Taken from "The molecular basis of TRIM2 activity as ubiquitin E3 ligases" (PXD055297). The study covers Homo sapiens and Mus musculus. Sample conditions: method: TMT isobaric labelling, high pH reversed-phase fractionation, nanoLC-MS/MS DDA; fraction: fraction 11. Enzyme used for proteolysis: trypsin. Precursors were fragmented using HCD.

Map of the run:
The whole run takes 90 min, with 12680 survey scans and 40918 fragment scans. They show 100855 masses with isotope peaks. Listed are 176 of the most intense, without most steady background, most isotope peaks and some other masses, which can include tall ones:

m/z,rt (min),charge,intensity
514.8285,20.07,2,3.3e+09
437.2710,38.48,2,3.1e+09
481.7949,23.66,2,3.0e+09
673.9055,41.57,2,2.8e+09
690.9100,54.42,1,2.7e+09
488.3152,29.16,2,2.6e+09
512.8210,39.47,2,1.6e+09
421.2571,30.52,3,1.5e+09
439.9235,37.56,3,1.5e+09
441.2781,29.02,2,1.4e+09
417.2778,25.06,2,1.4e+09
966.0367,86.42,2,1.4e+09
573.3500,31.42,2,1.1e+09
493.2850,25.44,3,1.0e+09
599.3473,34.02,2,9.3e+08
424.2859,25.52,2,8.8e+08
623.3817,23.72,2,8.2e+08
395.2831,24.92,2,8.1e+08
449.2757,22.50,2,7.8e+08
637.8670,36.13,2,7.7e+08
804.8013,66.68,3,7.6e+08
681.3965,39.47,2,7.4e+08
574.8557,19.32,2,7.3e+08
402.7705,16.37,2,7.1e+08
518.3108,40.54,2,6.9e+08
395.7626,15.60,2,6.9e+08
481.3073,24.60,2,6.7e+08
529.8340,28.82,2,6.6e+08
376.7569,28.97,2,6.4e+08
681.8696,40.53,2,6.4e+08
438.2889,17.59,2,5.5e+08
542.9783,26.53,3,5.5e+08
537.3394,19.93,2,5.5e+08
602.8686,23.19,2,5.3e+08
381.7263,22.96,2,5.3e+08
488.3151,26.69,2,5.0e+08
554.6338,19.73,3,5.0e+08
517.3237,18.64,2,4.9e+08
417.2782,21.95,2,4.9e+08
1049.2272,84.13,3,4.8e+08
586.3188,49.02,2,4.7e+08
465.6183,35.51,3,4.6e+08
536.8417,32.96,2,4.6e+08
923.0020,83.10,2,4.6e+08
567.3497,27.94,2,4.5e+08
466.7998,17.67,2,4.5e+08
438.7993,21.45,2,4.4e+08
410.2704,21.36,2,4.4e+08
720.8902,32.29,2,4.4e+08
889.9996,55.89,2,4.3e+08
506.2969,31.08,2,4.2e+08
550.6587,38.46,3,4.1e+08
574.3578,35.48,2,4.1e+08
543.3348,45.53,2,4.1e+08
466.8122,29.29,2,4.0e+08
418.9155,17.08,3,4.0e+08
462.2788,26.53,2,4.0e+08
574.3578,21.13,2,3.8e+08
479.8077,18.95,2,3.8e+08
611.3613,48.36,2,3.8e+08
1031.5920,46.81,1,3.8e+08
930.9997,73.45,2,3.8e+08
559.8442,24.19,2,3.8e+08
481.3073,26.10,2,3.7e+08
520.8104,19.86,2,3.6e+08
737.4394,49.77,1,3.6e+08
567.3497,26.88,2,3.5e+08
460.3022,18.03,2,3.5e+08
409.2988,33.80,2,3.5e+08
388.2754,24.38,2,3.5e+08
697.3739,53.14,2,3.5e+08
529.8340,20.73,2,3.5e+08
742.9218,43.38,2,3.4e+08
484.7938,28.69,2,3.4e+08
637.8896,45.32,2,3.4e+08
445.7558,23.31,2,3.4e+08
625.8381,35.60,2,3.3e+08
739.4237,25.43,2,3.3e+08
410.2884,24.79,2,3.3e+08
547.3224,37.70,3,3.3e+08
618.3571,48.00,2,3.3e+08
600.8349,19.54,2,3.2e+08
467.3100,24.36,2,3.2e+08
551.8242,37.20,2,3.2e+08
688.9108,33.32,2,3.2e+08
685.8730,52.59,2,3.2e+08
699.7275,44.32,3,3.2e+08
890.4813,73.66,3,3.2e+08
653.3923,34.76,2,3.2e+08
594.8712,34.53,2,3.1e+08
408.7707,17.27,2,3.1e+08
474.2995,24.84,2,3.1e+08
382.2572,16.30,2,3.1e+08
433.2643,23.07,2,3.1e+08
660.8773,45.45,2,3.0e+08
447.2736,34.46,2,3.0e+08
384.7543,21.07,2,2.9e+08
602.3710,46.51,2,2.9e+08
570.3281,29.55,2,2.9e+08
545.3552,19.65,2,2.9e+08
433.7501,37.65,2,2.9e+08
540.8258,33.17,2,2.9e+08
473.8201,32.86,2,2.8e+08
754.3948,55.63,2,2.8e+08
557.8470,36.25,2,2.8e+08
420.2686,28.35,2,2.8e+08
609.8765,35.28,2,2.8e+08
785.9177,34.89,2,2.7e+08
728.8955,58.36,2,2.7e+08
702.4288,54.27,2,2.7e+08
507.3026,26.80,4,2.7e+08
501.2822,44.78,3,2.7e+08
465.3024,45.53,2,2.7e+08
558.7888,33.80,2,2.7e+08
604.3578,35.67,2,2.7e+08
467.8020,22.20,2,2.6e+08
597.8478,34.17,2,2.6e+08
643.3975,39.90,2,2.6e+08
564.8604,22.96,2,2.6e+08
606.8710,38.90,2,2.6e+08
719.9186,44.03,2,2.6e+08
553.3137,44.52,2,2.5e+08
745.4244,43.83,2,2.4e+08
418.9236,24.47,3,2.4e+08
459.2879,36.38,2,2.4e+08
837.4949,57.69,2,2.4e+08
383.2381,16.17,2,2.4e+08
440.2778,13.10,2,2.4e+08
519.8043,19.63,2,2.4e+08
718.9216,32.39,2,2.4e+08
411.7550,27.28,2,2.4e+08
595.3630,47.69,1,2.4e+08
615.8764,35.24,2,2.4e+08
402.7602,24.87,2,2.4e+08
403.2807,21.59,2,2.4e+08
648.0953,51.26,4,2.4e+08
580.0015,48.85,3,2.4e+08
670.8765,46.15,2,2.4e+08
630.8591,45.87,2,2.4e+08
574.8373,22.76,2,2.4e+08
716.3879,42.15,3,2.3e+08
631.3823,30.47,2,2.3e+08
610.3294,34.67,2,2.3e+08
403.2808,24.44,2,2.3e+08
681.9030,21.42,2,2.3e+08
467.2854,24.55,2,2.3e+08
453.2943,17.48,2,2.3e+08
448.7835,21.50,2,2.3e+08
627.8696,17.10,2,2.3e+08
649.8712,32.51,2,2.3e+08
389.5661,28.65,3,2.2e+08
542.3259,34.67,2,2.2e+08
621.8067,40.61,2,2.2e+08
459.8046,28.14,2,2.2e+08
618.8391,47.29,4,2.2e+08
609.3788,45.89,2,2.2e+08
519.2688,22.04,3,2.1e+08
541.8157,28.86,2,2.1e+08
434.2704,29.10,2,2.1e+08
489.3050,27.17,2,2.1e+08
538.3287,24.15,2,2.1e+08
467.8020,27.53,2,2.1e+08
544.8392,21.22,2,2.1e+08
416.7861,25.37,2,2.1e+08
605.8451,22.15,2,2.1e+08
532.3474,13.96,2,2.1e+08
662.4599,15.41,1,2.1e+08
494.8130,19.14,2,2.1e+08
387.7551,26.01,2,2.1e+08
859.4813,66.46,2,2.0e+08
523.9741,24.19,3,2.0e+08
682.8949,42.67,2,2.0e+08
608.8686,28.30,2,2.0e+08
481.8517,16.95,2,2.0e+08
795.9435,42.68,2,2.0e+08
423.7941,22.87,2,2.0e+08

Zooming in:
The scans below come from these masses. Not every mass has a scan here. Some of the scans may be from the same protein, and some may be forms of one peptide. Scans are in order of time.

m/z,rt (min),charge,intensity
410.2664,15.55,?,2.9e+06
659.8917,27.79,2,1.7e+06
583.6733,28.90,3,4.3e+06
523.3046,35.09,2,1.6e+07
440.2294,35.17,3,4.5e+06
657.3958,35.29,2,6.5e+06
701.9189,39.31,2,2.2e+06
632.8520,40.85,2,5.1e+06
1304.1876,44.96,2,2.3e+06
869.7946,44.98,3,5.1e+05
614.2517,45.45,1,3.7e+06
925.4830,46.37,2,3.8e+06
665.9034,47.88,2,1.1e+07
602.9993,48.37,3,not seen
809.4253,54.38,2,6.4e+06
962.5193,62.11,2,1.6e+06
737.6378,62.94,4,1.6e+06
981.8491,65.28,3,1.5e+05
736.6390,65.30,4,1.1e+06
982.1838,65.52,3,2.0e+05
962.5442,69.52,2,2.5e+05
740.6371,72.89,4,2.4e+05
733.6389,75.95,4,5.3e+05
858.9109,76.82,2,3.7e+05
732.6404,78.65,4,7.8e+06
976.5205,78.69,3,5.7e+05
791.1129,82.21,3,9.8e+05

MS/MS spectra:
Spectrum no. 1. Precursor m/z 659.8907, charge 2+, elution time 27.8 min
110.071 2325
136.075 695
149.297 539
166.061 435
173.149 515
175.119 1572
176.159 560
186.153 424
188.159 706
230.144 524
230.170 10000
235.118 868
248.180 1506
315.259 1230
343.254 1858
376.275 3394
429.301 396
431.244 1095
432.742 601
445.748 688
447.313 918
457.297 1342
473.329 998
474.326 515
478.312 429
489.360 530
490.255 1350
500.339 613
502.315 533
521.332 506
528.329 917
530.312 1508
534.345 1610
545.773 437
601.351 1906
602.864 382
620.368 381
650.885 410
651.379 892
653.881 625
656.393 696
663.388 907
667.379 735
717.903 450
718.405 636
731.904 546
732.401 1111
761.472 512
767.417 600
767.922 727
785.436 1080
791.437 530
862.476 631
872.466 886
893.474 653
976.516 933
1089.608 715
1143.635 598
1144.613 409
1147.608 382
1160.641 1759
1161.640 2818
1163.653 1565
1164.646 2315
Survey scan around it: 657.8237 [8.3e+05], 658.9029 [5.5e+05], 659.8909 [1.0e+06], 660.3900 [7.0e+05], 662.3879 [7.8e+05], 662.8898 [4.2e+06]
Possible peptides:
1. [TMT6plex]-LNAQESAK[TMT6plex] | confident, 99%
Protein: Staphylococcal nuclease domain-containing protein 1 (Snd1, Q78PY7)
Peak assignments:
376.275,y1 +K[TMT6plex]
447.313,y2 +A
534.345,y3 +S
663.388,y4 +E
862.476,y6 +AQ
343.254,b1 +[TMT6plex]-L
457.297,b2 +N
528.329,b3 +A
656.393,b4 +Q
785.436,b5 +E
872.466,b6 +S
315.259,a1
429.301,a2
500.339,a3
650.885,precursor-H2O(2+)
651.379,precursor-NH3(2+)
230.170,cleaved tag

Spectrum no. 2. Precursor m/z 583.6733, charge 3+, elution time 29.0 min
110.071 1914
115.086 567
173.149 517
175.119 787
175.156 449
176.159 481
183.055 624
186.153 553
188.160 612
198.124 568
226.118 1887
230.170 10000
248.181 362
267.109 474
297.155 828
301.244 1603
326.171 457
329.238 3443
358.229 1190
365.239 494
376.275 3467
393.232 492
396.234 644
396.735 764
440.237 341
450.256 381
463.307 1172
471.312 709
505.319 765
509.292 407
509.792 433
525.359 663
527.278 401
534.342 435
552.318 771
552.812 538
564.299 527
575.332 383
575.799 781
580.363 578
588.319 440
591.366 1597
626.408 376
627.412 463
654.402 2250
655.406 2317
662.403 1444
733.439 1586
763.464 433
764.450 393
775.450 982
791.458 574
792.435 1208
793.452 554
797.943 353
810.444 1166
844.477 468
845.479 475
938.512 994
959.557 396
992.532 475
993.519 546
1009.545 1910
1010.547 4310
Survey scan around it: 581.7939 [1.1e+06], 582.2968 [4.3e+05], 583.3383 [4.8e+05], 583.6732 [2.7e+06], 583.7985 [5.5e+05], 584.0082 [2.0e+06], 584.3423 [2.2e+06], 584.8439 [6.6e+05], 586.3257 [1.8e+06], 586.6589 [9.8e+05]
Possible peptides:
1. [TMT6plex]-VPVEHPQAAGASK[TMT6plex] | confident, 99%
Protein: Leucine-rich repeat and WD repeat-containing protein 1 (LRWD1, Q8BUI3)
Peak assignments:
376.275,y1 +K[TMT6plex]
463.307,y2 +S
534.342,y3 +A
591.366,y4 +G
662.403,y5 +A
733.439,y6 +A
329.238,b1 +[TMT6plex]-V
525.359,b3 +PV
654.402,b4 +E
791.458,b5 +H
396.234,b5(2+)
844.477,y7-NH3
301.244,a1
626.408,a4
763.464,a5
297.155,PQA internal
326.171,PVE internal
110.071,immonium H
230.170,cleaved tag
845.479,y7-NH3 isotope

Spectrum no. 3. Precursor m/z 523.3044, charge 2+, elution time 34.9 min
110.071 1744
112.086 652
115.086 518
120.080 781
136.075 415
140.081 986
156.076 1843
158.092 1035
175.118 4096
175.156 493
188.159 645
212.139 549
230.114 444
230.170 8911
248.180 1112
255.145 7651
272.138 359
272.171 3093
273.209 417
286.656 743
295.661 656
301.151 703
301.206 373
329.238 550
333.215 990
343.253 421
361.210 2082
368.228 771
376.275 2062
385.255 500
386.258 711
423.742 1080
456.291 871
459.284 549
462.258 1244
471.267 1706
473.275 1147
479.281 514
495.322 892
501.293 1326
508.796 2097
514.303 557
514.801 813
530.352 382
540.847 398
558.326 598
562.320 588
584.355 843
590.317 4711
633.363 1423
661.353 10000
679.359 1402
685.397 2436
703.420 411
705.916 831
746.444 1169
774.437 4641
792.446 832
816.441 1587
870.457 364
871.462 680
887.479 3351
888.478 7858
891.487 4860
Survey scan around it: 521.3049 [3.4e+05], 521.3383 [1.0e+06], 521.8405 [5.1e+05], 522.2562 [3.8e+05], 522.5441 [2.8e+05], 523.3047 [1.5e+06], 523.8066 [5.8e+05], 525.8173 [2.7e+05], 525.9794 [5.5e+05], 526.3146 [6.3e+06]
Possible peptides:
1. [TMT6plex]-MTQALPR | confident, 99%
Protein: Synapsin-1 (Syn1, O88935)
Peak assignments:
175.118,y1 +R
272.171,y2 +P
385.255,y3 +L
456.291,y4 +A
584.355,y5 +Q
685.397,y6 +T
361.210,b1 +[TMT6plex]-M
462.258,b2 +T
590.317,b3 +Q
661.353,b4 +A
774.437,b5 +L
158.092,y1-NH3
255.145,y2-NH3
368.228,y3-NH3
333.215,a1
562.320,a3
633.363,a4
746.444,a5
514.303,precursor-H2O(2+)
230.114,TQ internal
301.151,TQA internal
112.086,immonium R-NH3
230.170,cleaved tag

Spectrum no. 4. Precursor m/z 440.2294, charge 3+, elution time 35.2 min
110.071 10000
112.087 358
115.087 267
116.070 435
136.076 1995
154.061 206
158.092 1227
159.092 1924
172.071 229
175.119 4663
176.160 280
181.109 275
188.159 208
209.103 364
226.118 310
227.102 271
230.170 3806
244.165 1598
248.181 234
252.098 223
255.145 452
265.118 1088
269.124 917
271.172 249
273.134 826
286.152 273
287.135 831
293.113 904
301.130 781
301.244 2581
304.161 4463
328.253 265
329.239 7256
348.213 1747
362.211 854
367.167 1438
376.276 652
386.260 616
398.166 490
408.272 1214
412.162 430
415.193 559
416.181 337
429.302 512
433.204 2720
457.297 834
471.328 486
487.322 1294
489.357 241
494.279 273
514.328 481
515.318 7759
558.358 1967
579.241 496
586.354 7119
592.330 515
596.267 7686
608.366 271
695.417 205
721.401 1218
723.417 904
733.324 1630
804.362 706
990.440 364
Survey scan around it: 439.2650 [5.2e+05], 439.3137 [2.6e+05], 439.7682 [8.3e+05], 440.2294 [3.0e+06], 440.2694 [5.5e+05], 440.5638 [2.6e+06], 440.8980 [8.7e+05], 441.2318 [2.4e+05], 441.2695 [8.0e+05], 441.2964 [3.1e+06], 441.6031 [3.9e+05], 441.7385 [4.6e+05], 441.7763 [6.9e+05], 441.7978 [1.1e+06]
Possible peptides:
1. [TMT6plex]-VWAHYEER | confident, 99%
Protein: Staphylococcal nuclease domain-containing protein 1 (Snd1, Q78PY7)
Peak assignments:
175.119,y1 +R
304.161,y2 +E
433.204,y3 +E
596.267,y4 +Y
733.324,y5 +H
367.167,y5(2+)
804.362,y6 +A
990.440,y7 +W
329.239,b1 +[TMT6plex]-V
515.318,b2 +W
586.354,b3 +A
723.417,b4 +H
362.211,b4(2+)
158.092,y1-NH3
286.152,y2-H2O
287.135,y2-NH3
415.193,y3-H2O
416.181,y3-NH3
579.241,y4-NH3
301.244,a1
487.322,a2
558.358,a3
695.417,a4
181.109,AH-CO internal
209.103,AH internal
265.118,YE-CO internal
273.134,HY-CO internal
293.113,YE internal
301.130,HY internal
110.071,immonium H
112.087,immonium R-NH3
136.076,immonium Y
159.092,immonium W
230.170,cleaved tag

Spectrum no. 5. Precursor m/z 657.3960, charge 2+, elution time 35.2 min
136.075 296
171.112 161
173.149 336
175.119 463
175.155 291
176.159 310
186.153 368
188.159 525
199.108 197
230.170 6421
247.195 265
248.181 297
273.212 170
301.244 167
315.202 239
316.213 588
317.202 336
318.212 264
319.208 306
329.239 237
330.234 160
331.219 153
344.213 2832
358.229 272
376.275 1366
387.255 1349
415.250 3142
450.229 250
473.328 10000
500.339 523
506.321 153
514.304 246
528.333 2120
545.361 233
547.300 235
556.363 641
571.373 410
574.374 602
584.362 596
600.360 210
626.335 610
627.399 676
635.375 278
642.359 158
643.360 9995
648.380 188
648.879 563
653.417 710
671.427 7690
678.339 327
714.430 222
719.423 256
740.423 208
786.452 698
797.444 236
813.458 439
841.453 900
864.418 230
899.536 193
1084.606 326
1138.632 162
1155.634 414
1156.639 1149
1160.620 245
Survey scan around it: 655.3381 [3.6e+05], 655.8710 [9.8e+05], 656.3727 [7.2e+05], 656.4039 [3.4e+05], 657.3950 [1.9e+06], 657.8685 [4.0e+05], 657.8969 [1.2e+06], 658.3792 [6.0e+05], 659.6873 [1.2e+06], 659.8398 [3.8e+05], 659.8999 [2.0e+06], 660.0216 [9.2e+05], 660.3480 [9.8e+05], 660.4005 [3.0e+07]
Possible peptides:
1. [TMT6plex]-NALDPTPK[TMT6plex] | confident, 99%
Protein: Protein TASOR (Tasor, Q69ZR9)
Peak assignments:
376.275,y1 +K[TMT6plex]
473.328,y2 +P
574.374,y3 +T
671.427,y4 +P
786.452,y5 +D
899.536,y6 +L
344.213,b1 +[TMT6plex]-N
415.250,b2 +A
528.333,b3 +L
643.360,b4 +D
841.453,b6 +PT
556.363,y3-H2O
653.417,y4-H2O
626.335,b4-NH3
316.213,a1
387.255,a2
500.339,a3
648.879,precursor-NH3(2+)
171.112,PT-CO internal
199.108,PT internal
230.170,cleaved tag

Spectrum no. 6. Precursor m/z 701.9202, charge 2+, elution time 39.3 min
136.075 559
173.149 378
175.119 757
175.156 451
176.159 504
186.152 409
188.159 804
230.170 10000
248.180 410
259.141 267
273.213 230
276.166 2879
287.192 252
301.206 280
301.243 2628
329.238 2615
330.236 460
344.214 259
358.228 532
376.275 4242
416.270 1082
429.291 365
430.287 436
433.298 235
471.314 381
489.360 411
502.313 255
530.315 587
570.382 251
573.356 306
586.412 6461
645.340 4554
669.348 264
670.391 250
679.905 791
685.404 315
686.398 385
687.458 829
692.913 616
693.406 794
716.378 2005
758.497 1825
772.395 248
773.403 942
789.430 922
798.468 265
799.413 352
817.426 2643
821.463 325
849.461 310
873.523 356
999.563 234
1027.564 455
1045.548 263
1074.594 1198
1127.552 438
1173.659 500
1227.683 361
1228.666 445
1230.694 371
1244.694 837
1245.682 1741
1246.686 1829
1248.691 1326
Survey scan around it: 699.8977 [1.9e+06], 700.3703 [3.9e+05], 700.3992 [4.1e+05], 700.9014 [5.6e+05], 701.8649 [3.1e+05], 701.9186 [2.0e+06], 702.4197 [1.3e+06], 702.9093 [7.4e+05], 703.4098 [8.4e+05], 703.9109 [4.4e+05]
Possible peptides:
1. [TMT6plex]-VSNDATPLK[TMT6plex] | confident, 99%
Protein: Bromodomain adjacent to zinc finger domain protein 2B (Baz2b, A2AUY4)
Peak assignments:
376.275,y1 +K[TMT6plex]
489.360,y2 +L
586.412,y3 +P
687.458,y4 +T
758.497,y5 +A
873.523,y6 +D
1074.594,y8 +SN
329.238,b1 +[TMT6plex]-V
416.270,b2 +S
530.315,b3 +N
645.340,b4 +D
716.378,b5 +A
817.426,b6 +T
1027.564,b8 +PL
799.413,b6-H2O
301.243,a1
789.430,a6
999.563,a8
692.913,precursor-H2O(2+)
693.406,precursor-NH3(2+)
230.170,cleaved tag

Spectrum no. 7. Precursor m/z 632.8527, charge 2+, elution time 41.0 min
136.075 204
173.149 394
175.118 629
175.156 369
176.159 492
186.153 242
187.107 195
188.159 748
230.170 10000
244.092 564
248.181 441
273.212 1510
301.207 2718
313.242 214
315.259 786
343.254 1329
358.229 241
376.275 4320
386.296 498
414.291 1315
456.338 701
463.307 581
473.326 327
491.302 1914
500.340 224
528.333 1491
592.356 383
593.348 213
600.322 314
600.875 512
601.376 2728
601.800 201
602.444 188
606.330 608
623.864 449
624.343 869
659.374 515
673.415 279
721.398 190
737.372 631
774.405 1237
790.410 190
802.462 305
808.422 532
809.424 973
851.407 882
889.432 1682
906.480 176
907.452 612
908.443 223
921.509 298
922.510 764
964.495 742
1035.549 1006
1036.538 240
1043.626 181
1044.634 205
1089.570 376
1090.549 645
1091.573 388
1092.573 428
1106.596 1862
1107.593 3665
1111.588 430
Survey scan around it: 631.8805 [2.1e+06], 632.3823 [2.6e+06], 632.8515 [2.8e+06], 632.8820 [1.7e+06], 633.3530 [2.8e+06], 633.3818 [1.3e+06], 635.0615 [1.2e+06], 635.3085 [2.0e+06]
Possible peptides:
1. [TMT6plex]-ALNMDDK[TMT6plex] | confident, 99%
Protein: Deoxyribose-phosphate aldolase (Dera, Q91YP3)
Peak assignments:
376.275,y1 +K[TMT6plex]
491.302,y2 +D
606.330,y3 +D
737.372,y4 +M
851.407,y5 +N
964.495,y6 +L
301.207,b1 +[TMT6plex]-A
414.291,b2 +L
528.333,b3 +N
659.374,b4 +M
774.405,b5 +D
889.432,b6 +D
273.212,a1
386.296,a2
500.340,a3
624.343,precursor-NH3(2+)
230.170,cleaved tag

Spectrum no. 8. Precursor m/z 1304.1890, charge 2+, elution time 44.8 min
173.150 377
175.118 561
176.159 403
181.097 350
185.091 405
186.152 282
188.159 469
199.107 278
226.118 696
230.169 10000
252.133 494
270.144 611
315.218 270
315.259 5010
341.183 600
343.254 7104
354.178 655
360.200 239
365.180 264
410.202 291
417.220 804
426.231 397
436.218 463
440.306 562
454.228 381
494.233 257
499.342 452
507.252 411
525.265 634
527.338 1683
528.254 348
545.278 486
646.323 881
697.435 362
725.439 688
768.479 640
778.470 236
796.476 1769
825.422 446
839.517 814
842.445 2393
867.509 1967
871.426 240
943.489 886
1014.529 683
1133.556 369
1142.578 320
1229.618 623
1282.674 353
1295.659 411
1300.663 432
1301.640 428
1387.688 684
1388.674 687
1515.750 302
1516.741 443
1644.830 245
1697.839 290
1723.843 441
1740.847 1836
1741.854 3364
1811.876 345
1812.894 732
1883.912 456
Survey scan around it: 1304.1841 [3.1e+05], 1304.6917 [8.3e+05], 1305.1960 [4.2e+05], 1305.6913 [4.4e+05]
Possible peptides:
1. [TMT6plex]-LPSPTAAPQQSASQATPVTQGQGR | confident, 99%
Protein: Synapsin-1 (Syn1, O88935)
Peak assignments:
175.118,y1 +R
360.200,y3 +QG
417.220,y4 +G
545.278,y5 +Q
646.323,y6 +T
842.445,y8 +PV
943.489,y9 +T
1014.529,y10 +A
1142.578,y11 +Q
1229.618,y12 +S
1300.663,y13 +A
1387.688,y14 +S
1515.750,y15 +Q
1740.847,y17 +PQ
1811.876,y18 +A
343.254,b1 +[TMT6plex]-L
440.306,b2 +P
527.338,b3 +S
725.439,b5 +PT
796.476,b6 +A
867.509,b7 +A
528.254,y5-NH3
825.422,y8-NH3
1723.843,y17-NH3
778.470,b6-H2O
315.259,a1
499.342,a3
768.479,a6
839.517,a7
1295.659,precursor-NH3(2+)
181.097,PT-H2O internal
185.091,PS internal
199.107,PT internal
226.118,PQ internal
252.133,PTA-H2O internal
270.144,PTA internal
341.183,PTAA internal
354.178,PQQ internal
426.231,PVTQ internal
454.228,PSPTA internal
525.265,PSPTAA internal
230.169,cleaved tag
1516.741,y15 isotope
1741.854,y17 isotope
1812.894,y18 isotope

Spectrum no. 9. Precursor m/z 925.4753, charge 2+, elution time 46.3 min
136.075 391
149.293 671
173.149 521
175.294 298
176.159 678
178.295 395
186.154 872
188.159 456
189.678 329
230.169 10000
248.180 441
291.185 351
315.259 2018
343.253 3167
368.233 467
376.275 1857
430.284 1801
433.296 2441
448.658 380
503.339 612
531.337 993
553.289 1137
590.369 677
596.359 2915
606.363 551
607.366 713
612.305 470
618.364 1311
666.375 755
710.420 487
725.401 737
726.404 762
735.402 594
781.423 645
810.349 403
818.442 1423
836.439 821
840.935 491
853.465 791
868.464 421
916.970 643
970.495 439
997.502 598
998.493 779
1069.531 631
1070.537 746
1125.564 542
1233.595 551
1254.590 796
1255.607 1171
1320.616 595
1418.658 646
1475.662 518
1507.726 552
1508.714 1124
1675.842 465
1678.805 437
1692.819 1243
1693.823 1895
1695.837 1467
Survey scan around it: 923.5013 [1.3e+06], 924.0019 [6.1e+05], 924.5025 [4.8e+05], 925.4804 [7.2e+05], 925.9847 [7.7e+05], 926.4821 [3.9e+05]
Possible peptides:
1. [TMT6plex]-LSTSYSEQEYGK[TMT6plex] | probable, 90%
Protein: MKIAA1065 protein (Epn2, Q69ZS5)
Peak assignments:
376.275,y1 +K[TMT6plex]
433.296,y2 +G
596.359,y3 +Y
725.401,y4 +E
853.465,y5 +Q
1069.531,y7 +SE
343.253,b1 +[TMT6plex]-L
430.284,b2 +S
531.337,b3 +T
618.364,b4 +S
781.423,b5 +Y
868.464,b6 +S
997.502,b7 +E
1125.564,b8 +Q
1254.590,b9 +E
836.439,y5-NH3
315.259,a1
503.339,a3
590.369,a4
916.970,precursor-NH3(2+)
136.075,immonium Y
230.169,cleaved tag
1070.537,y7 isotope

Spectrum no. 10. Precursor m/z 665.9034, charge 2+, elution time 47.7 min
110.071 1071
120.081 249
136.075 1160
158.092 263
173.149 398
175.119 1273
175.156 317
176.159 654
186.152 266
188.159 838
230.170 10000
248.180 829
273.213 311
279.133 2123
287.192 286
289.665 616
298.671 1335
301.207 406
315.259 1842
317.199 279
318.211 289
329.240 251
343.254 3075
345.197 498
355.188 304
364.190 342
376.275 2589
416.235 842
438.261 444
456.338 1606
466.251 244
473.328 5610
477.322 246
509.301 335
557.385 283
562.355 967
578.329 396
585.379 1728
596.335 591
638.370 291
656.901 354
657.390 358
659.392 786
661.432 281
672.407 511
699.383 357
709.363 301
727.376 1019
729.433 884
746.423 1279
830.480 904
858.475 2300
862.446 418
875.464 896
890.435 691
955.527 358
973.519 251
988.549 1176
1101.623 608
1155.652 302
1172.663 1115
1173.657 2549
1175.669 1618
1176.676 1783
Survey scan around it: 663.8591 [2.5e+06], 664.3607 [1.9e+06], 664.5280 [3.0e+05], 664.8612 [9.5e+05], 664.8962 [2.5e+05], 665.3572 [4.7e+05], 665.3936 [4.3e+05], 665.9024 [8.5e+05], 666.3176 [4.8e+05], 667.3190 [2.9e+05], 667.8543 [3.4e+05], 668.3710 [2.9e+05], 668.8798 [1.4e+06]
Possible peptides:
1. [TMT6plex]-LLESGEPK[TMT6plex] | confident, 99%
Protein: Protein EFR3 homolog A (Efr3a, Q8BG67)
Peak assignments:
376.275,y1 +K[TMT6plex]
473.328,y2 +P
659.392,y4 +GE
746.423,y5 +S
875.464,y6 +E
988.549,y7 +L
343.254,b1 +[TMT6plex]-L
456.338,b2 +L
585.379,b3 +E
672.407,b4 +S
729.433,b5 +G
858.475,b6 +E
955.527,b7 +P
315.259,a1
557.385,a3
830.480,a6
656.901,precursor-H2O(2+)
657.390,precursor-NH3(2+)
230.170,cleaved tag

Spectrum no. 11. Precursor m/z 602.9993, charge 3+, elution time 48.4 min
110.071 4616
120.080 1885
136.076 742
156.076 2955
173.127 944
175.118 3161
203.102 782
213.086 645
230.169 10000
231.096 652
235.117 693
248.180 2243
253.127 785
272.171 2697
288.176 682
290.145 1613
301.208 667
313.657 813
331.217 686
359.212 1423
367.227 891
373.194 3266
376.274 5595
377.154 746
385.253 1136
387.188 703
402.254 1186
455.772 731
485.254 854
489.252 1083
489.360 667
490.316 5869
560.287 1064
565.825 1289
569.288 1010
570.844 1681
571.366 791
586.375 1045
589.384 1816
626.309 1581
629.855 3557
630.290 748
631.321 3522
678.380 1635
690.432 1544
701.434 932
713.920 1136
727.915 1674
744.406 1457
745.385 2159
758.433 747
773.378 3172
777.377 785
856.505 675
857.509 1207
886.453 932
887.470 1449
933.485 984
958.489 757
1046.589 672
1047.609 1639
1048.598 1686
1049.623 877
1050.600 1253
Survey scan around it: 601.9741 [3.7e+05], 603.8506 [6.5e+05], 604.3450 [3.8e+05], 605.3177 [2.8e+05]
Possible peptides:
1. [TMT6plex]-HSDGFLTETVNK[TMT6plex] via the M+1 peak | confident, 99%
Protein: Protein TASOR (Tasor, Q69ZR9)
Peak assignments:
376.274,y1 +K[TMT6plex]
490.316,y2 +N
589.384,y3 +V
690.432,y4 +T
367.227,b1 +[TMT6plex]-H
569.288,b3 +SD
626.309,b4 +G
313.657,b4(2+)
773.378,b5 +F
387.188,b5(2+)
886.453,b6 +L
485.254,b7-H2O(2+)
745.385,a5
110.071,immonium H
120.080,immonium F
230.169,cleaved tag

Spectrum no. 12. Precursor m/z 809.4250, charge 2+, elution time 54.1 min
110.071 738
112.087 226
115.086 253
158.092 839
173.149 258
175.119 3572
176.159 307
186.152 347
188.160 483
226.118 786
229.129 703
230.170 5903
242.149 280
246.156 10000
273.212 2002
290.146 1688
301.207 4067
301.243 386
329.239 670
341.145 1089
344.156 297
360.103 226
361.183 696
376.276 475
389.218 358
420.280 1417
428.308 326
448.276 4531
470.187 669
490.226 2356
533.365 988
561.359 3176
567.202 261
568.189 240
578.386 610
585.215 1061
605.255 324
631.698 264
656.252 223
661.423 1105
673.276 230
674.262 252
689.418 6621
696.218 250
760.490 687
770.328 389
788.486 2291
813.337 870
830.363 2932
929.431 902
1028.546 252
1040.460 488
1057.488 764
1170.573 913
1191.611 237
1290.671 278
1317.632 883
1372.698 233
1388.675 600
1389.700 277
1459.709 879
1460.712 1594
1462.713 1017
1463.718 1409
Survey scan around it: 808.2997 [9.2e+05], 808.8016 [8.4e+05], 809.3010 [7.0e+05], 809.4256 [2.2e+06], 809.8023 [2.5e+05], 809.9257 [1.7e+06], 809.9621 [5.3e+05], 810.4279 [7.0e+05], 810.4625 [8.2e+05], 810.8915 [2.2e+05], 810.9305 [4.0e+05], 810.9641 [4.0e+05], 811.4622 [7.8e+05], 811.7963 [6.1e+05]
Possible peptides:
1. [TMT6plex]-AFIQVPQDEDAR | confident, 99%
Protein: Staphylococcal nuclease domain-containing protein 1 (Snd1, Q78PY7)
Peak assignments:
175.119,y1 +R
246.156,y2 +A
361.183,y3 +D
490.226,y4 +E
605.255,y5 +D
830.363,y7 +PQ
929.431,y8 +V
1057.488,y9 +Q
1170.573,y10 +I
1317.632,y11 +F
301.207,b1 +[TMT6plex]-A
448.276,b2 +F
561.359,b3 +I
689.418,b4 +Q
788.486,b5 +V
1372.698,b10
158.092,y1-NH3
229.129,y2-NH3
344.156,y3-NH3
813.337,y7-NH3
1040.460,y9-NH3
273.212,a1
420.280,a2
533.365,a3
661.423,a4
760.490,a5
226.118,PQ internal
242.149,IQ internal
341.145,PQD internal
360.103,DED internal
389.218,FIQ internal
470.187,PQDE internal
585.215,PQDED internal
656.252,PQDEDA internal
112.087,immonium R-NH3
230.170,cleaved tag

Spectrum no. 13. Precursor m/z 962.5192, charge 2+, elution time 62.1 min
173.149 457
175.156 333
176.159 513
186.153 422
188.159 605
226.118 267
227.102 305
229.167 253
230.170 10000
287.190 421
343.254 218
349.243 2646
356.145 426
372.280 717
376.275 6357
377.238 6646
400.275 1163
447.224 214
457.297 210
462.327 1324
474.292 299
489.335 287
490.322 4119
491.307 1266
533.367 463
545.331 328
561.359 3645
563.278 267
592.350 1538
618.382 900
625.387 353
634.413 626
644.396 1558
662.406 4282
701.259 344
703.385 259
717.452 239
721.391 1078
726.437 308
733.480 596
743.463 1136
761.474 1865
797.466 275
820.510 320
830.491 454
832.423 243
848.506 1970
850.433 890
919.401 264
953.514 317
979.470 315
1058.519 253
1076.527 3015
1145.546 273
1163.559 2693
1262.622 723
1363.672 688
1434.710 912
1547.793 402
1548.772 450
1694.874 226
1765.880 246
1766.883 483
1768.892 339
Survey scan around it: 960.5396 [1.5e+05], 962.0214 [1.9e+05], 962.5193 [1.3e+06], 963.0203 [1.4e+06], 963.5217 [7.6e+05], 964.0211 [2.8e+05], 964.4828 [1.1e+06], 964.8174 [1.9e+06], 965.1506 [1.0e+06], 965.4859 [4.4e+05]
Possible peptides:
1. [TMT6plex]-FIATVSPEEETDK[TMT6plex] | confident, 99%
Protein: Leucine-rich repeat and WD repeat-containing protein 1 (LRWD1, Q8BUI3)
Peak assignments:
376.275,y1 +K[TMT6plex]
592.350,y3 +TD
721.391,y4 +E
850.433,y5 +E
979.470,y6 +E
1076.527,y7 +P
1163.559,y8 +S
1262.622,y9 +V
1363.672,y10 +T
1434.710,y11 +A
1547.793,y12 +I
377.238,b1 +[TMT6plex]-F
490.322,b2 +I
561.359,b3 +A
662.406,b4 +T
761.474,b5 +V
848.506,b6 +S
1548.772,b12
703.385,y4-H2O
832.423,y5-H2O
1058.519,y7-H2O
1145.546,y8-H2O
644.396,b4-H2O
743.463,b5-H2O
830.491,b6-H2O
349.243,a1
462.327,a2
533.367,a3
634.413,a4
733.480,a5
820.510,a6
953.514,precursor-H2O(2+)
227.102,PE internal
356.145,PEE internal
701.259,PEEETD internal
230.170,cleaved tag

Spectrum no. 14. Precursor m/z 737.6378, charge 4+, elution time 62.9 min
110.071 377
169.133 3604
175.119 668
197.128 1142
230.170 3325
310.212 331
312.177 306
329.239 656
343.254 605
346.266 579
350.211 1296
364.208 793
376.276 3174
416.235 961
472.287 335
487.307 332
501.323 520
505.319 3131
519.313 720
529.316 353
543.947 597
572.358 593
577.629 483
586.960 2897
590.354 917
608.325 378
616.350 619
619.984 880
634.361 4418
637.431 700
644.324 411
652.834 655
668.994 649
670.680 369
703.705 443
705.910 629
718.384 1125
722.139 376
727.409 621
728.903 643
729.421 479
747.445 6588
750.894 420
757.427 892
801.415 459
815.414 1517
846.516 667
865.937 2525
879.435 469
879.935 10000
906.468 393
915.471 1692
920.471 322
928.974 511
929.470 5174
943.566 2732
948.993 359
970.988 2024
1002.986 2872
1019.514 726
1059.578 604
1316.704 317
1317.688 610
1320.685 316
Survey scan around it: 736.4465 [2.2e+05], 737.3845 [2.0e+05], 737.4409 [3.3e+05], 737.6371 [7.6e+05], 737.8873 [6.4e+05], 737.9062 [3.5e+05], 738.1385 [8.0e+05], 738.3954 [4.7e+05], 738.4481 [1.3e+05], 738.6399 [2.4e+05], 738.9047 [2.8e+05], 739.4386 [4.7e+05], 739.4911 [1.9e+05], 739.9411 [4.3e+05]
Possible peptides:
1. [TMT6plex]-VW[Trp->Kynurenin]AHYEERPVEEVM[Oxidation]PVLEEK[TMT6plex] | probable, 90%
Protein: Staphylococcal nuclease domain-containing protein 1 (Snd1, Q78PY7)
Peak assignments:
376.276,y1 +K[TMT6plex]
505.319,y2 +E
634.361,y3 +E
747.445,y4 +L
846.516,y5 +V
943.566,y6 +P
472.287,y6(2+)
329.239,b1 +[TMT6plex]-V
519.313,b2 +W[Trp->Kynurenin]
590.354,b3 +A
727.409,b4 +H
364.208,b4(2+)
1019.514,b6 +YE
652.834,b8(2+) +ER
750.894,b10(2+) +PV
815.414,b11(2+) +E
543.947,b11(3+)
879.935,b12(2+) +E
586.960,b12(3+)
929.470,b13(2+) +V
619.984,b13(3+)
1002.986,b14(2+) +M[Oxidation]
668.994,b14(3+)
487.307,y2-H2O
616.350,y3-H2O
644.324,b8-NH3(2+)
920.471,b13-H2O(2+)
169.133,PV-CO internal
197.128,PV internal
310.212,PVL internal
110.071,immonium H
230.170,cleaved tag

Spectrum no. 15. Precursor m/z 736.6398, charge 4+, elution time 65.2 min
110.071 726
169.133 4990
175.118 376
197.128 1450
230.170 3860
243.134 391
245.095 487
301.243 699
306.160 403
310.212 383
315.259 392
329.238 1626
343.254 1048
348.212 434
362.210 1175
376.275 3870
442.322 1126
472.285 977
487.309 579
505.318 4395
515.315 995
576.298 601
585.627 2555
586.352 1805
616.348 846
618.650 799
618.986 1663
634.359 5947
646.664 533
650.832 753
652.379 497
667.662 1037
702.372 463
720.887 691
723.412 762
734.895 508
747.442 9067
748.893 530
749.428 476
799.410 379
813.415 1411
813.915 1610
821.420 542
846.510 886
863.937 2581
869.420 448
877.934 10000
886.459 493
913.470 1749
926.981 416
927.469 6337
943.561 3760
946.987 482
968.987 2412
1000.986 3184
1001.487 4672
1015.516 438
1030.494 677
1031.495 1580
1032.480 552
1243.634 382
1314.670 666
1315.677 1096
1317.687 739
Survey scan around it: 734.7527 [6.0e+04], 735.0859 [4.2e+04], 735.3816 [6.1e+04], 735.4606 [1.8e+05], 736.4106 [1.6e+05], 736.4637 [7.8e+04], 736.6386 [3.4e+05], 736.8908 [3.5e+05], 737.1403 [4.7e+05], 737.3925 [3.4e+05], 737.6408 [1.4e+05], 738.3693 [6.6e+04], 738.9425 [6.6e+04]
Against scan 14, this peptide measures about 3.99 Da lighter. The peaks in common include scan 14's b1, y1, y2, y3, y4, y5, y6 and y6(2+). Moved by the same mass, divided by the ion's charge: scan 14's b2 to 515.315, b3 to 586.352, b4 to 723.412, b4(2+) to 362.210, b6 to 1015.516.
Possible peptides:
1. [TMT6plex]-VWAHYEERPVEEVM[Oxidation]PVLEEK[TMT6plex] | confident, 99%
Protein: Staphylococcal nuclease domain-containing protein 1 (Snd1, Q78PY7)
Peak assignments:
376.275,y1 +K[TMT6plex]
505.318,y2 +E
634.359,y3 +E
747.442,y4 +L
846.510,y5 +V
943.561,y6 +P
472.285,y6(2+)
329.238,b1 +[TMT6plex]-V
515.315,b2 +W
586.352,b3 +A
723.412,b4 +H
362.210,b4(2+)
1015.516,b6 +YE
650.832,b8(2+) +ER
748.893,b10(2+) +PV
813.415,b11(2+) +E
877.934,b12(2+) +E
585.627,b12(3+)
927.469,b13(2+) +V
618.650,b13(3+)
1000.986,b14(2+) +M[Oxidation]
667.662,b14(3+)
487.309,y2-H2O
616.348,y3-H2O
869.420,b12-NH3(2+)
301.243,a1
169.133,PV-CO internal
197.128,PV internal
243.134,LE internal
245.095,M[Oxidation]P internal
310.212,PVL internal
110.071,immonium H
230.170,cleaved tag
618.986,b13(3+) isotope
813.915,b11(2+) isotope
1001.487,b14(2+) isotope

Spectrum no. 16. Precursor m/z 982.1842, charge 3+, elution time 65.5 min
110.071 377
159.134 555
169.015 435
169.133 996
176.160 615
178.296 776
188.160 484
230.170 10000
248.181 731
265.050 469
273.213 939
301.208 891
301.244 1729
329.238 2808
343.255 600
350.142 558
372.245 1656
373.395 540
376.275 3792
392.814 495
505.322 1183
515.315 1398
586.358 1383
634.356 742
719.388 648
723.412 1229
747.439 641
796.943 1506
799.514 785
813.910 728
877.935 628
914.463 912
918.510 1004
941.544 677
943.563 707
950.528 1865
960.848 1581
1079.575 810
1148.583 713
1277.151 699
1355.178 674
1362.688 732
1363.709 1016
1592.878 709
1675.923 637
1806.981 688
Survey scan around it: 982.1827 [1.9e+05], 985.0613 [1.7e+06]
Possible peptides:
1. [TMT6plex]-VWAHYEERPVEEVM[Oxidation]PVLEEK[TMT6plex] via the M+1 peak | confident, 98%
Protein: Staphylococcal nuclease domain-containing protein 1 (Snd1, Q78PY7)
Peak assignments:
376.275,y1 +K[TMT6plex]
505.322,y2 +E
634.356,y3 +E
747.439,y4 +L
943.563,y6 +PV
329.238,b1 +[TMT6plex]-V
515.315,b2 +W
586.358,b3 +A
723.412,b4 +H
877.935,b12(2+)
301.244,a1
110.071,immonium H
230.170,cleaved tag

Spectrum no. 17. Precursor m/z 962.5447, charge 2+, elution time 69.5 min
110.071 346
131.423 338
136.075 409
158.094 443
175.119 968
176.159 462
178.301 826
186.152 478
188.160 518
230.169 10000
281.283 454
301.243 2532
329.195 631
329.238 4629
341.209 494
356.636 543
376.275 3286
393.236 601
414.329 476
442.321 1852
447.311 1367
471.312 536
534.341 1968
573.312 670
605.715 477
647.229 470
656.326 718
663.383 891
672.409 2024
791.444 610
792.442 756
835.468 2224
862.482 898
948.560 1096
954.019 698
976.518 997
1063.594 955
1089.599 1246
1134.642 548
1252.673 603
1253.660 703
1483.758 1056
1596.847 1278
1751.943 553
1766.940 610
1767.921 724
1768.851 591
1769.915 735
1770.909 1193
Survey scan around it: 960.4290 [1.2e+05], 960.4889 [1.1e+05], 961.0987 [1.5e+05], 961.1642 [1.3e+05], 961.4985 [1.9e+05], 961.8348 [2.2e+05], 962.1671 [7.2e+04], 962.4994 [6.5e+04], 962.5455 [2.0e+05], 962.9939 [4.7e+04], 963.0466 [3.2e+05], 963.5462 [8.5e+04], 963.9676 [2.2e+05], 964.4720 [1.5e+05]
Compared with scan 1, this peptide measures about 605.31 Da heavier. Shared peaks include that scan's y1, y2, y3, y4 and y6. Shifted by that mass: that scan's b1 to 948.560 (b6 here).
Possible peptides:
1. [TMT6plex]-VITEYLNAQESAK[TMT6plex] | confident, 99%
Protein: Staphylococcal nuclease domain-containing protein 1 (Snd1, Q78PY7)
Peak assignments:
376.275,y1 +K[TMT6plex]
447.311,y2 +A
534.341,y3 +S
663.383,y4 +E
791.444,y5 +Q
862.482,y6 +A
976.518,y7 +N
1089.599,y8 +L
1252.673,y9 +Y
329.238,b1 +[TMT6plex]-V
442.321,b2 +I
672.409,b4 +TE
835.468,b5 +Y
948.560,b6 +L
301.243,a1
414.329,a2
954.019,precursor-NH3(2+)
136.075,immonium Y
230.169,cleaved tag

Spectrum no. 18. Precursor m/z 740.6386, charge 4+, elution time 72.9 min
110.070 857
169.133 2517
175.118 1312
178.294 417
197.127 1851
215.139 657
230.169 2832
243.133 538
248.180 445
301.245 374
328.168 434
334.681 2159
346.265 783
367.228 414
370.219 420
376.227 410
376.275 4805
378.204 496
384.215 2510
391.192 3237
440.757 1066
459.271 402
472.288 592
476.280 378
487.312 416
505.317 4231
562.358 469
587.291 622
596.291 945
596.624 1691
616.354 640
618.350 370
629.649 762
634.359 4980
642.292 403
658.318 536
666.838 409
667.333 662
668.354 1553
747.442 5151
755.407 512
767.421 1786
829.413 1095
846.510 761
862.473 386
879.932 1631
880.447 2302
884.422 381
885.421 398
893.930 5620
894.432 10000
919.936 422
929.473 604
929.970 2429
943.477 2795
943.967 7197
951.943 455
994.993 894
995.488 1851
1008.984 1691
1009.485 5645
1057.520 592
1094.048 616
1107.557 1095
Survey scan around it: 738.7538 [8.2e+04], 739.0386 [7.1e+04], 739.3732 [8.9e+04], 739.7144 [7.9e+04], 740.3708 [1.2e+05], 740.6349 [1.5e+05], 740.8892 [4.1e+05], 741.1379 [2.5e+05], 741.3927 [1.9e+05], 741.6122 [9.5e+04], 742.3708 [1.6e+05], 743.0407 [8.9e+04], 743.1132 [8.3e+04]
Compared with scan 15, the neutral mass is about 16.00 Da heavier. The peaks in common include scan 15's y1, y2, y3, y4, y5 and y6(2+). Shifted by that mass, divided by the ion's charge: that scan's b14(2+) to 1008.984.
Possible peptides:
1. [TMT6plex]-VW[Dioxidation]AHYEERPVEEVMPVLEEK[TMT6plex] | probable, 85%
Protein: Staphylococcal nuclease domain-containing protein 1 (Snd1, Q78PY7)
Peak assignments:
376.275,y1 +K[TMT6plex]
505.317,y2 +E
634.359,y3 +E
747.442,y4 +L
846.510,y5 +V
472.288,y6(2+) +P
618.350,b3 +[TMT6plex]-VW[Dioxidation]A
755.407,b4 +H
378.204,b4(2+)
666.838,b8(2+)
829.413,b11(2+) +PVE
893.930,b12(2+) +E
596.291,b12(3+)
943.477,b13(2+) +V
1008.984,b14(2+) +M
1057.520,b15(2+) +P
487.312,y2-H2O
616.354,y3-H2O
1094.048,y16-H2O(2+)
658.318,b8-NH3(2+)
885.421,b12-NH3(2+)
301.245,a1
328.168,VMP internal
110.070,immonium H
230.169,cleaved tag
596.624,b12(3+) isotope
894.432,b12(2+) isotope

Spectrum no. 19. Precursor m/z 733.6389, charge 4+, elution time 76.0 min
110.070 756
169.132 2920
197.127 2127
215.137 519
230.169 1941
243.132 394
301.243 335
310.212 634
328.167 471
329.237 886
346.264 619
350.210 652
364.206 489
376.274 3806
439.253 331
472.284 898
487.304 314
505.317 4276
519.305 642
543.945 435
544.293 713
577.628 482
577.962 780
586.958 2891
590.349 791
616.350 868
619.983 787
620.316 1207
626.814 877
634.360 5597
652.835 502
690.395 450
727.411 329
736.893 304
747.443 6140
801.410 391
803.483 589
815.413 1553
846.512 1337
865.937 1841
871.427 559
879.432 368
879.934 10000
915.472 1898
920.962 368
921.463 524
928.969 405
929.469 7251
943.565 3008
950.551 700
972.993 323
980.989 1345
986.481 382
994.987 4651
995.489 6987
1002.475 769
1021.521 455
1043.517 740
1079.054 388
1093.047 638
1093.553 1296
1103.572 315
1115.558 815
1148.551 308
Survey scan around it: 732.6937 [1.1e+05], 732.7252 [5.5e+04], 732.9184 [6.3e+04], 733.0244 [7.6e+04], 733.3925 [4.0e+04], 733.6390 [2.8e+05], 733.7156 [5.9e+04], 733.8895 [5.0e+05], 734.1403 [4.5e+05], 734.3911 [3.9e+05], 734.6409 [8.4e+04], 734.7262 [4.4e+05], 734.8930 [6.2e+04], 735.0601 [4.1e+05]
Compared with scan 14, this peptide measures about 16.00 Da lighter. The peaks in common include scan 14's b13(3+), y1, y2, y3, y4, y5, y6 and y6(2+). Shifted by that mass, divided by the ion's charge: scan 14's b14(2+) to 994.987.
Possible peptides:
1. [TMT6plex]-VW[Trp->Kynurenin]AHYEERPVEEVMPVLEEK[TMT6plex] | probable, 90%
Protein: Staphylococcal nuclease domain-containing protein 1 (Snd1, Q78PY7)
Peak assignments:
376.274,y1 +K[TMT6plex]
505.317,y2 +E
634.360,y3 +E
747.443,y4 +L
846.512,y5 +V
943.565,y6 +P
472.284,y6(2+)
329.237,b1 +[TMT6plex]-V
590.349,b3 +W[Trp->Kynurenin]A
727.411,b4 +H
364.206,b4(2+)
1148.551,b7 +YEE
652.835,b8(2+) +R
815.413,b11(2+) +PVE
543.945,b11(3+)
879.934,b12(2+) +E
586.958,b12(3+)
929.469,b13(2+) +V
619.983,b13(3+)
994.987,b14(2+) +M
1043.517,b15(2+) +P
1093.047,b16(2+) +V
487.304,y2-H2O
616.350,y3-H2O
871.427,b12-NH3(2+)
920.962,b13-NH3(2+)
986.481,b14-NH3(2+)
301.243,a1
169.132,PV-CO internal
197.127,PV internal
215.137,LE-CO internal
243.132,LE internal
310.212,PVL internal
328.167,VMP internal
439.253,PVLE internal
110.070,immonium H
230.169,cleaved tag
620.316,b13(3+) isotope
921.463,b13-NH3(2+) isotope
995.489,b14(2+) isotope
1093.553,b16(2+) isotope

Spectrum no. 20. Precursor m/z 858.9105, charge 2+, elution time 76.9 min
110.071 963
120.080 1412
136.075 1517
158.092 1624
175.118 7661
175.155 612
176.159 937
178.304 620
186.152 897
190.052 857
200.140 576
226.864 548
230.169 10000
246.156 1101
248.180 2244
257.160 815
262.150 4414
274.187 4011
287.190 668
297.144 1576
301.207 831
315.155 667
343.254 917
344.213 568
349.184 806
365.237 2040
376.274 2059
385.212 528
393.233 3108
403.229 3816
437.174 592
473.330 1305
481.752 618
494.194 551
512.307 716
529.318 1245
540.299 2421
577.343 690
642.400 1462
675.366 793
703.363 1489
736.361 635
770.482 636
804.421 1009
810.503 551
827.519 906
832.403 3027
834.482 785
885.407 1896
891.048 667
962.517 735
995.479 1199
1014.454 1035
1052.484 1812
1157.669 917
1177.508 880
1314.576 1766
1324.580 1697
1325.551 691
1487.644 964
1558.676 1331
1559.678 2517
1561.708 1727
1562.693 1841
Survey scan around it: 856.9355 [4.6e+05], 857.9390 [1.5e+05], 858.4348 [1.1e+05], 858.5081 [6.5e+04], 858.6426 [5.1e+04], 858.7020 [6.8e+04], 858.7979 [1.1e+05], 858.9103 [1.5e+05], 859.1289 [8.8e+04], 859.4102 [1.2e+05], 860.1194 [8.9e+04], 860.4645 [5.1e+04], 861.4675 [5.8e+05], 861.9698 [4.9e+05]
Possible peptides:
1. [TMT6plex]-YFYEYGFDEVR | confident, 99%
Protein: Protein TASOR (Tasor, Q69ZR9)
Peak assignments:
175.118,y1 +R
274.187,y2 +V
403.229,y3 +E
885.407,y7
1014.454,y8 +E
1177.508,y9 +Y
1324.580,y10 +F
393.233,b1 +[TMT6plex]-Y
540.299,b2 +F
703.363,b3 +Y
832.403,b4 +E
1052.484,b6 +YG
1314.576,b8 +FD
158.092,y1-NH3
257.160,y2-NH3
365.237,a1
512.307,a2
675.366,a3
120.080,immonium F
136.075,immonium Y
230.169,cleaved tag

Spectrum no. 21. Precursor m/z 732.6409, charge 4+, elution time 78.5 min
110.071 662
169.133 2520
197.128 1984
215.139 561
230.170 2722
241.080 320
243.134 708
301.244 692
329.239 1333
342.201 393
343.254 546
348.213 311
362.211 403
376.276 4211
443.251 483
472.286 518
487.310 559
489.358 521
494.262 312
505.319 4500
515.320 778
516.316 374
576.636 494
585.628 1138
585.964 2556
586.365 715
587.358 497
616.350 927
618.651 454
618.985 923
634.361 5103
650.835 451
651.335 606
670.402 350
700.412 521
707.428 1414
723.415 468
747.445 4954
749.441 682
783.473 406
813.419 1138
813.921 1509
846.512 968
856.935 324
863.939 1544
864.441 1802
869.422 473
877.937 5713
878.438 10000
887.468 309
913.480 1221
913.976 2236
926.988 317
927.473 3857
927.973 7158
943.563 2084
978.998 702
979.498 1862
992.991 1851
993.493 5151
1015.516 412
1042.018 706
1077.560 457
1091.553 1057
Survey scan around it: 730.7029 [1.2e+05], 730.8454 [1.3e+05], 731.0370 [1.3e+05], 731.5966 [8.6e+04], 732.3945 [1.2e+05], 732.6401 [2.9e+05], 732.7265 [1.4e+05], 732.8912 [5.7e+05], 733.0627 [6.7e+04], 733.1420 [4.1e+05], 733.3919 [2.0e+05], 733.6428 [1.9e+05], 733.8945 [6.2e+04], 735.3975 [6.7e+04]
Relative to scan 19, the neutral mass is about 3.99 Da lighter. The peaks in common include that scan's b1, y1, y2, y3, y4, y5, y6 and y6(2+). Moved by the same mass, divided by the ion's charge: that scan's b4 to 723.415, b4(2+) to 362.211, b8(2+) to 650.835, b11(2+) to 813.419, b12(2+) to 877.937.
Possible peptides:
1. [TMT6plex]-VWAHYEERPVEEVMPVLEEK[TMT6plex] | confident, 99%
Protein: Staphylococcal nuclease domain-containing protein 1 (Snd1, Q78PY7)
Peak assignments:
376.276,y1 +K[TMT6plex]
505.319,y2 +E
634.361,y3 +E
747.445,y4 +L
846.512,y5 +V
943.563,y6 +P
472.286,y6(2+)
329.239,b1 +[TMT6plex]-V
515.320,b2 +W
723.415,b4 +AH
362.211,b4(2+)
1015.516,b6 +YE
650.835,b8(2+) +ER
813.419,b11(2+) +PVE
877.937,b12(2+) +E
585.628,b12(3+)
927.473,b13(2+) +V
618.651,b13(3+)
992.991,b14(2+) +M
487.310,y2-H2O
616.350,y3-H2O
869.422,b12-NH3(2+)
301.244,a1
169.133,PV-CO internal
197.128,PV internal
215.139,LE-CO internal
243.134,LE internal
342.201,VLE internal
110.071,immonium H
230.170,cleaved tag
618.985,b13(3+) isotope
651.335,b8(2+) isotope
813.921,b11(2+) isotope
878.438,b12(2+) isotope
927.973,b13(2+) isotope

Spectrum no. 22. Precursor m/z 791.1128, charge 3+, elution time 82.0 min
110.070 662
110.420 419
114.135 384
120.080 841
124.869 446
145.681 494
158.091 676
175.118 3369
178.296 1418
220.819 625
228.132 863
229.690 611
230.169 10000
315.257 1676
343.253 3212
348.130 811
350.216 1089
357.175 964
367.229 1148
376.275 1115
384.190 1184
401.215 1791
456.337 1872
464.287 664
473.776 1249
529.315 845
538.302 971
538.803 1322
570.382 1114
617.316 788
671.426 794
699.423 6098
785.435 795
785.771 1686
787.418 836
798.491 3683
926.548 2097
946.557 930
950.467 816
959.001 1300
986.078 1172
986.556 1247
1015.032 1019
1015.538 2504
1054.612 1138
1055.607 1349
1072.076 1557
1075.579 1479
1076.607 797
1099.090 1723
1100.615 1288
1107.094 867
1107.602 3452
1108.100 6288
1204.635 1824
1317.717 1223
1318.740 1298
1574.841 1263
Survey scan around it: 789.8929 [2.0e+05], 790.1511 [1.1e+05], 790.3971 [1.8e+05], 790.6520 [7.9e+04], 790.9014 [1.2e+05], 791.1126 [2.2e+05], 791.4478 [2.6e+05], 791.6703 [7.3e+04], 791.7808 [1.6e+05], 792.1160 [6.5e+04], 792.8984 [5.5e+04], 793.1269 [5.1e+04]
Possible peptides:
1. [TMT6plex]-LLNEVQQLEESTK[TMT6plex]PER | confident, 99%
Protein: DNA repair protein XRCC4 (Xrcc4, Q924T3)
Peak assignments:
175.118,y1 +R
401.215,y3 +PE
946.557,y6 +STK[TMT6plex]
473.776,y6(2+)
1075.579,y7 +E
538.302,y7(2+)
1204.635,y8 +E
1317.717,y9 +L
787.418,y11(2+) +QQ
1015.032,y15(2+)
343.253,b1 +[TMT6plex]-L
456.337,b2 +L
570.382,b3 +N
699.423,b4 +E
798.491,b5 +V
926.548,b6 +Q
1054.612,b7 +Q
986.078,b13(2+)
1099.090,b15(2+) +PE
158.091,y1-NH3
384.190,y3-NH3
315.257,a1
671.426,a4
785.435,precursor-NH3(3+)
228.132,LN internal
357.175,LNE internal
230.169,cleaved tag
785.771,precursor-NH3(3+) isotope
1055.607,b7 isotope

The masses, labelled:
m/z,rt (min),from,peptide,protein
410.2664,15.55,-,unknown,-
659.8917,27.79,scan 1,[TMT6plex]-LNAQESAK[TMT6plex],Snd1
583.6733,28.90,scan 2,[TMT6plex]-VPVEHPQAAGASK[TMT6plex],LRWD1
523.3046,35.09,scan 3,[TMT6plex]-MTQALPR,Syn1
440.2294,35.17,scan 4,[TMT6plex]-VWAHYEER,Snd1
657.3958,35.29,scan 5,[TMT6plex]-NALDPTPK[TMT6plex],Tasor
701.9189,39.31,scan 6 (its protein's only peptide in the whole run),[TMT6plex]-VSNDATPLK[TMT6plex],Baz2b (rests on one peptide)
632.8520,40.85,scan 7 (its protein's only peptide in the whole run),[TMT6plex]-ALNMDDK[TMT6plex],Dera (rests on one peptide)
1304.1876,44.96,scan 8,[TMT6plex]-LPSPTAAPQQSASQATPVTQGQGR,Syn1
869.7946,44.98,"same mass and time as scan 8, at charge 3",[TMT6plex]-LPSPTAAPQQSASQATPVTQGQGR,Syn1
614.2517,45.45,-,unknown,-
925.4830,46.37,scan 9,[TMT6plex]-LSTSYSEQEYGK[TMT6plex],Epn2
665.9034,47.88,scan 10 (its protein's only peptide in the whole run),[TMT6plex]-LLESGEPK[TMT6plex],Efr3a (rests on one peptide)
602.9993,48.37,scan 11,[TMT6plex]-HSDGFLTETVNK[TMT6plex] via the M+1 peak,Tasor
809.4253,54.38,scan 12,[TMT6plex]-AFIQVPQDEDAR,Snd1
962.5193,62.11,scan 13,[TMT6plex]-FIATVSPEEETDK[TMT6plex],LRWD1
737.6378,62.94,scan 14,[TMT6plex]-VW[Trp->Kynurenin]AHYEERPVEEVM[Oxidation]PVLEEK[TMT6plex],Snd1
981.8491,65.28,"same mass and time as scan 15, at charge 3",[TMT6plex]-VWAHYEERPVEEVM[Oxidation]PVLEEK[TMT6plex],Snd1
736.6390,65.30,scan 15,[TMT6plex]-VWAHYEERPVEEVM[Oxidation]PVLEEK[TMT6plex],Snd1
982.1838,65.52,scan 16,[TMT6plex]-VWAHYEERPVEEVM[Oxidation]PVLEEK[TMT6plex] via the M+1 peak,Snd1
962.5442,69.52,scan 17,[TMT6plex]-VITEYLNAQESAK[TMT6plex],Snd1
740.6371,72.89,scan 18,[TMT6plex]-VW[Dioxidation]AHYEERPVEEVMPVLEEK[TMT6plex],Snd1
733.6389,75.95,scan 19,[TMT6plex]-VW[Trp->Kynurenin]AHYEERPVEEVMPVLEEK[TMT6plex],Snd1
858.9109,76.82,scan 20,[TMT6plex]-YFYEYGFDEVR,Tasor
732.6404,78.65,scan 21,[TMT6plex]-VWAHYEERPVEEVMPVLEEK[TMT6plex],Snd1
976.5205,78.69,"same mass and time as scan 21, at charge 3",[TMT6plex]-VWAHYEERPVEEVMPVLEEK[TMT6plex],Snd1
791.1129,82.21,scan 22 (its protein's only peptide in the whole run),[TMT6plex]-LLNEVQQLEESTK[TMT6plex]PER,Xrcc4 (rests on one peptide)

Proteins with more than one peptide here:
- Scans 1, 4, 12, 14, 15, 16, 17, 18, 19 and 21: 5 peptides of Staphylococcal nuclease domain-containing protein 1 (Snd1, Q78PY7). These scans cover residues 657-676, 799-810 and 874-886 of its 910 residues.
- Scans 2 and 13: 2 peptides of Leucine-rich repeat and WD repeat-containing protein 1 (LRWD1, Q8BUI3). These scans cover residues 152-164 and 212-224 of its 648 residues.
- Scans 3 and 8: 2 peptides of Synapsin-1 (Syn1, O88935). These scans cover residues 414-420 and 508-531 of its 706 residues.
- Scans 5, 11 and 20: 3 peptides of Protein TASOR (Tasor, Q69ZR9). These scans cover residues 262-269, 296-306 and 777-788 of its 1610 residues.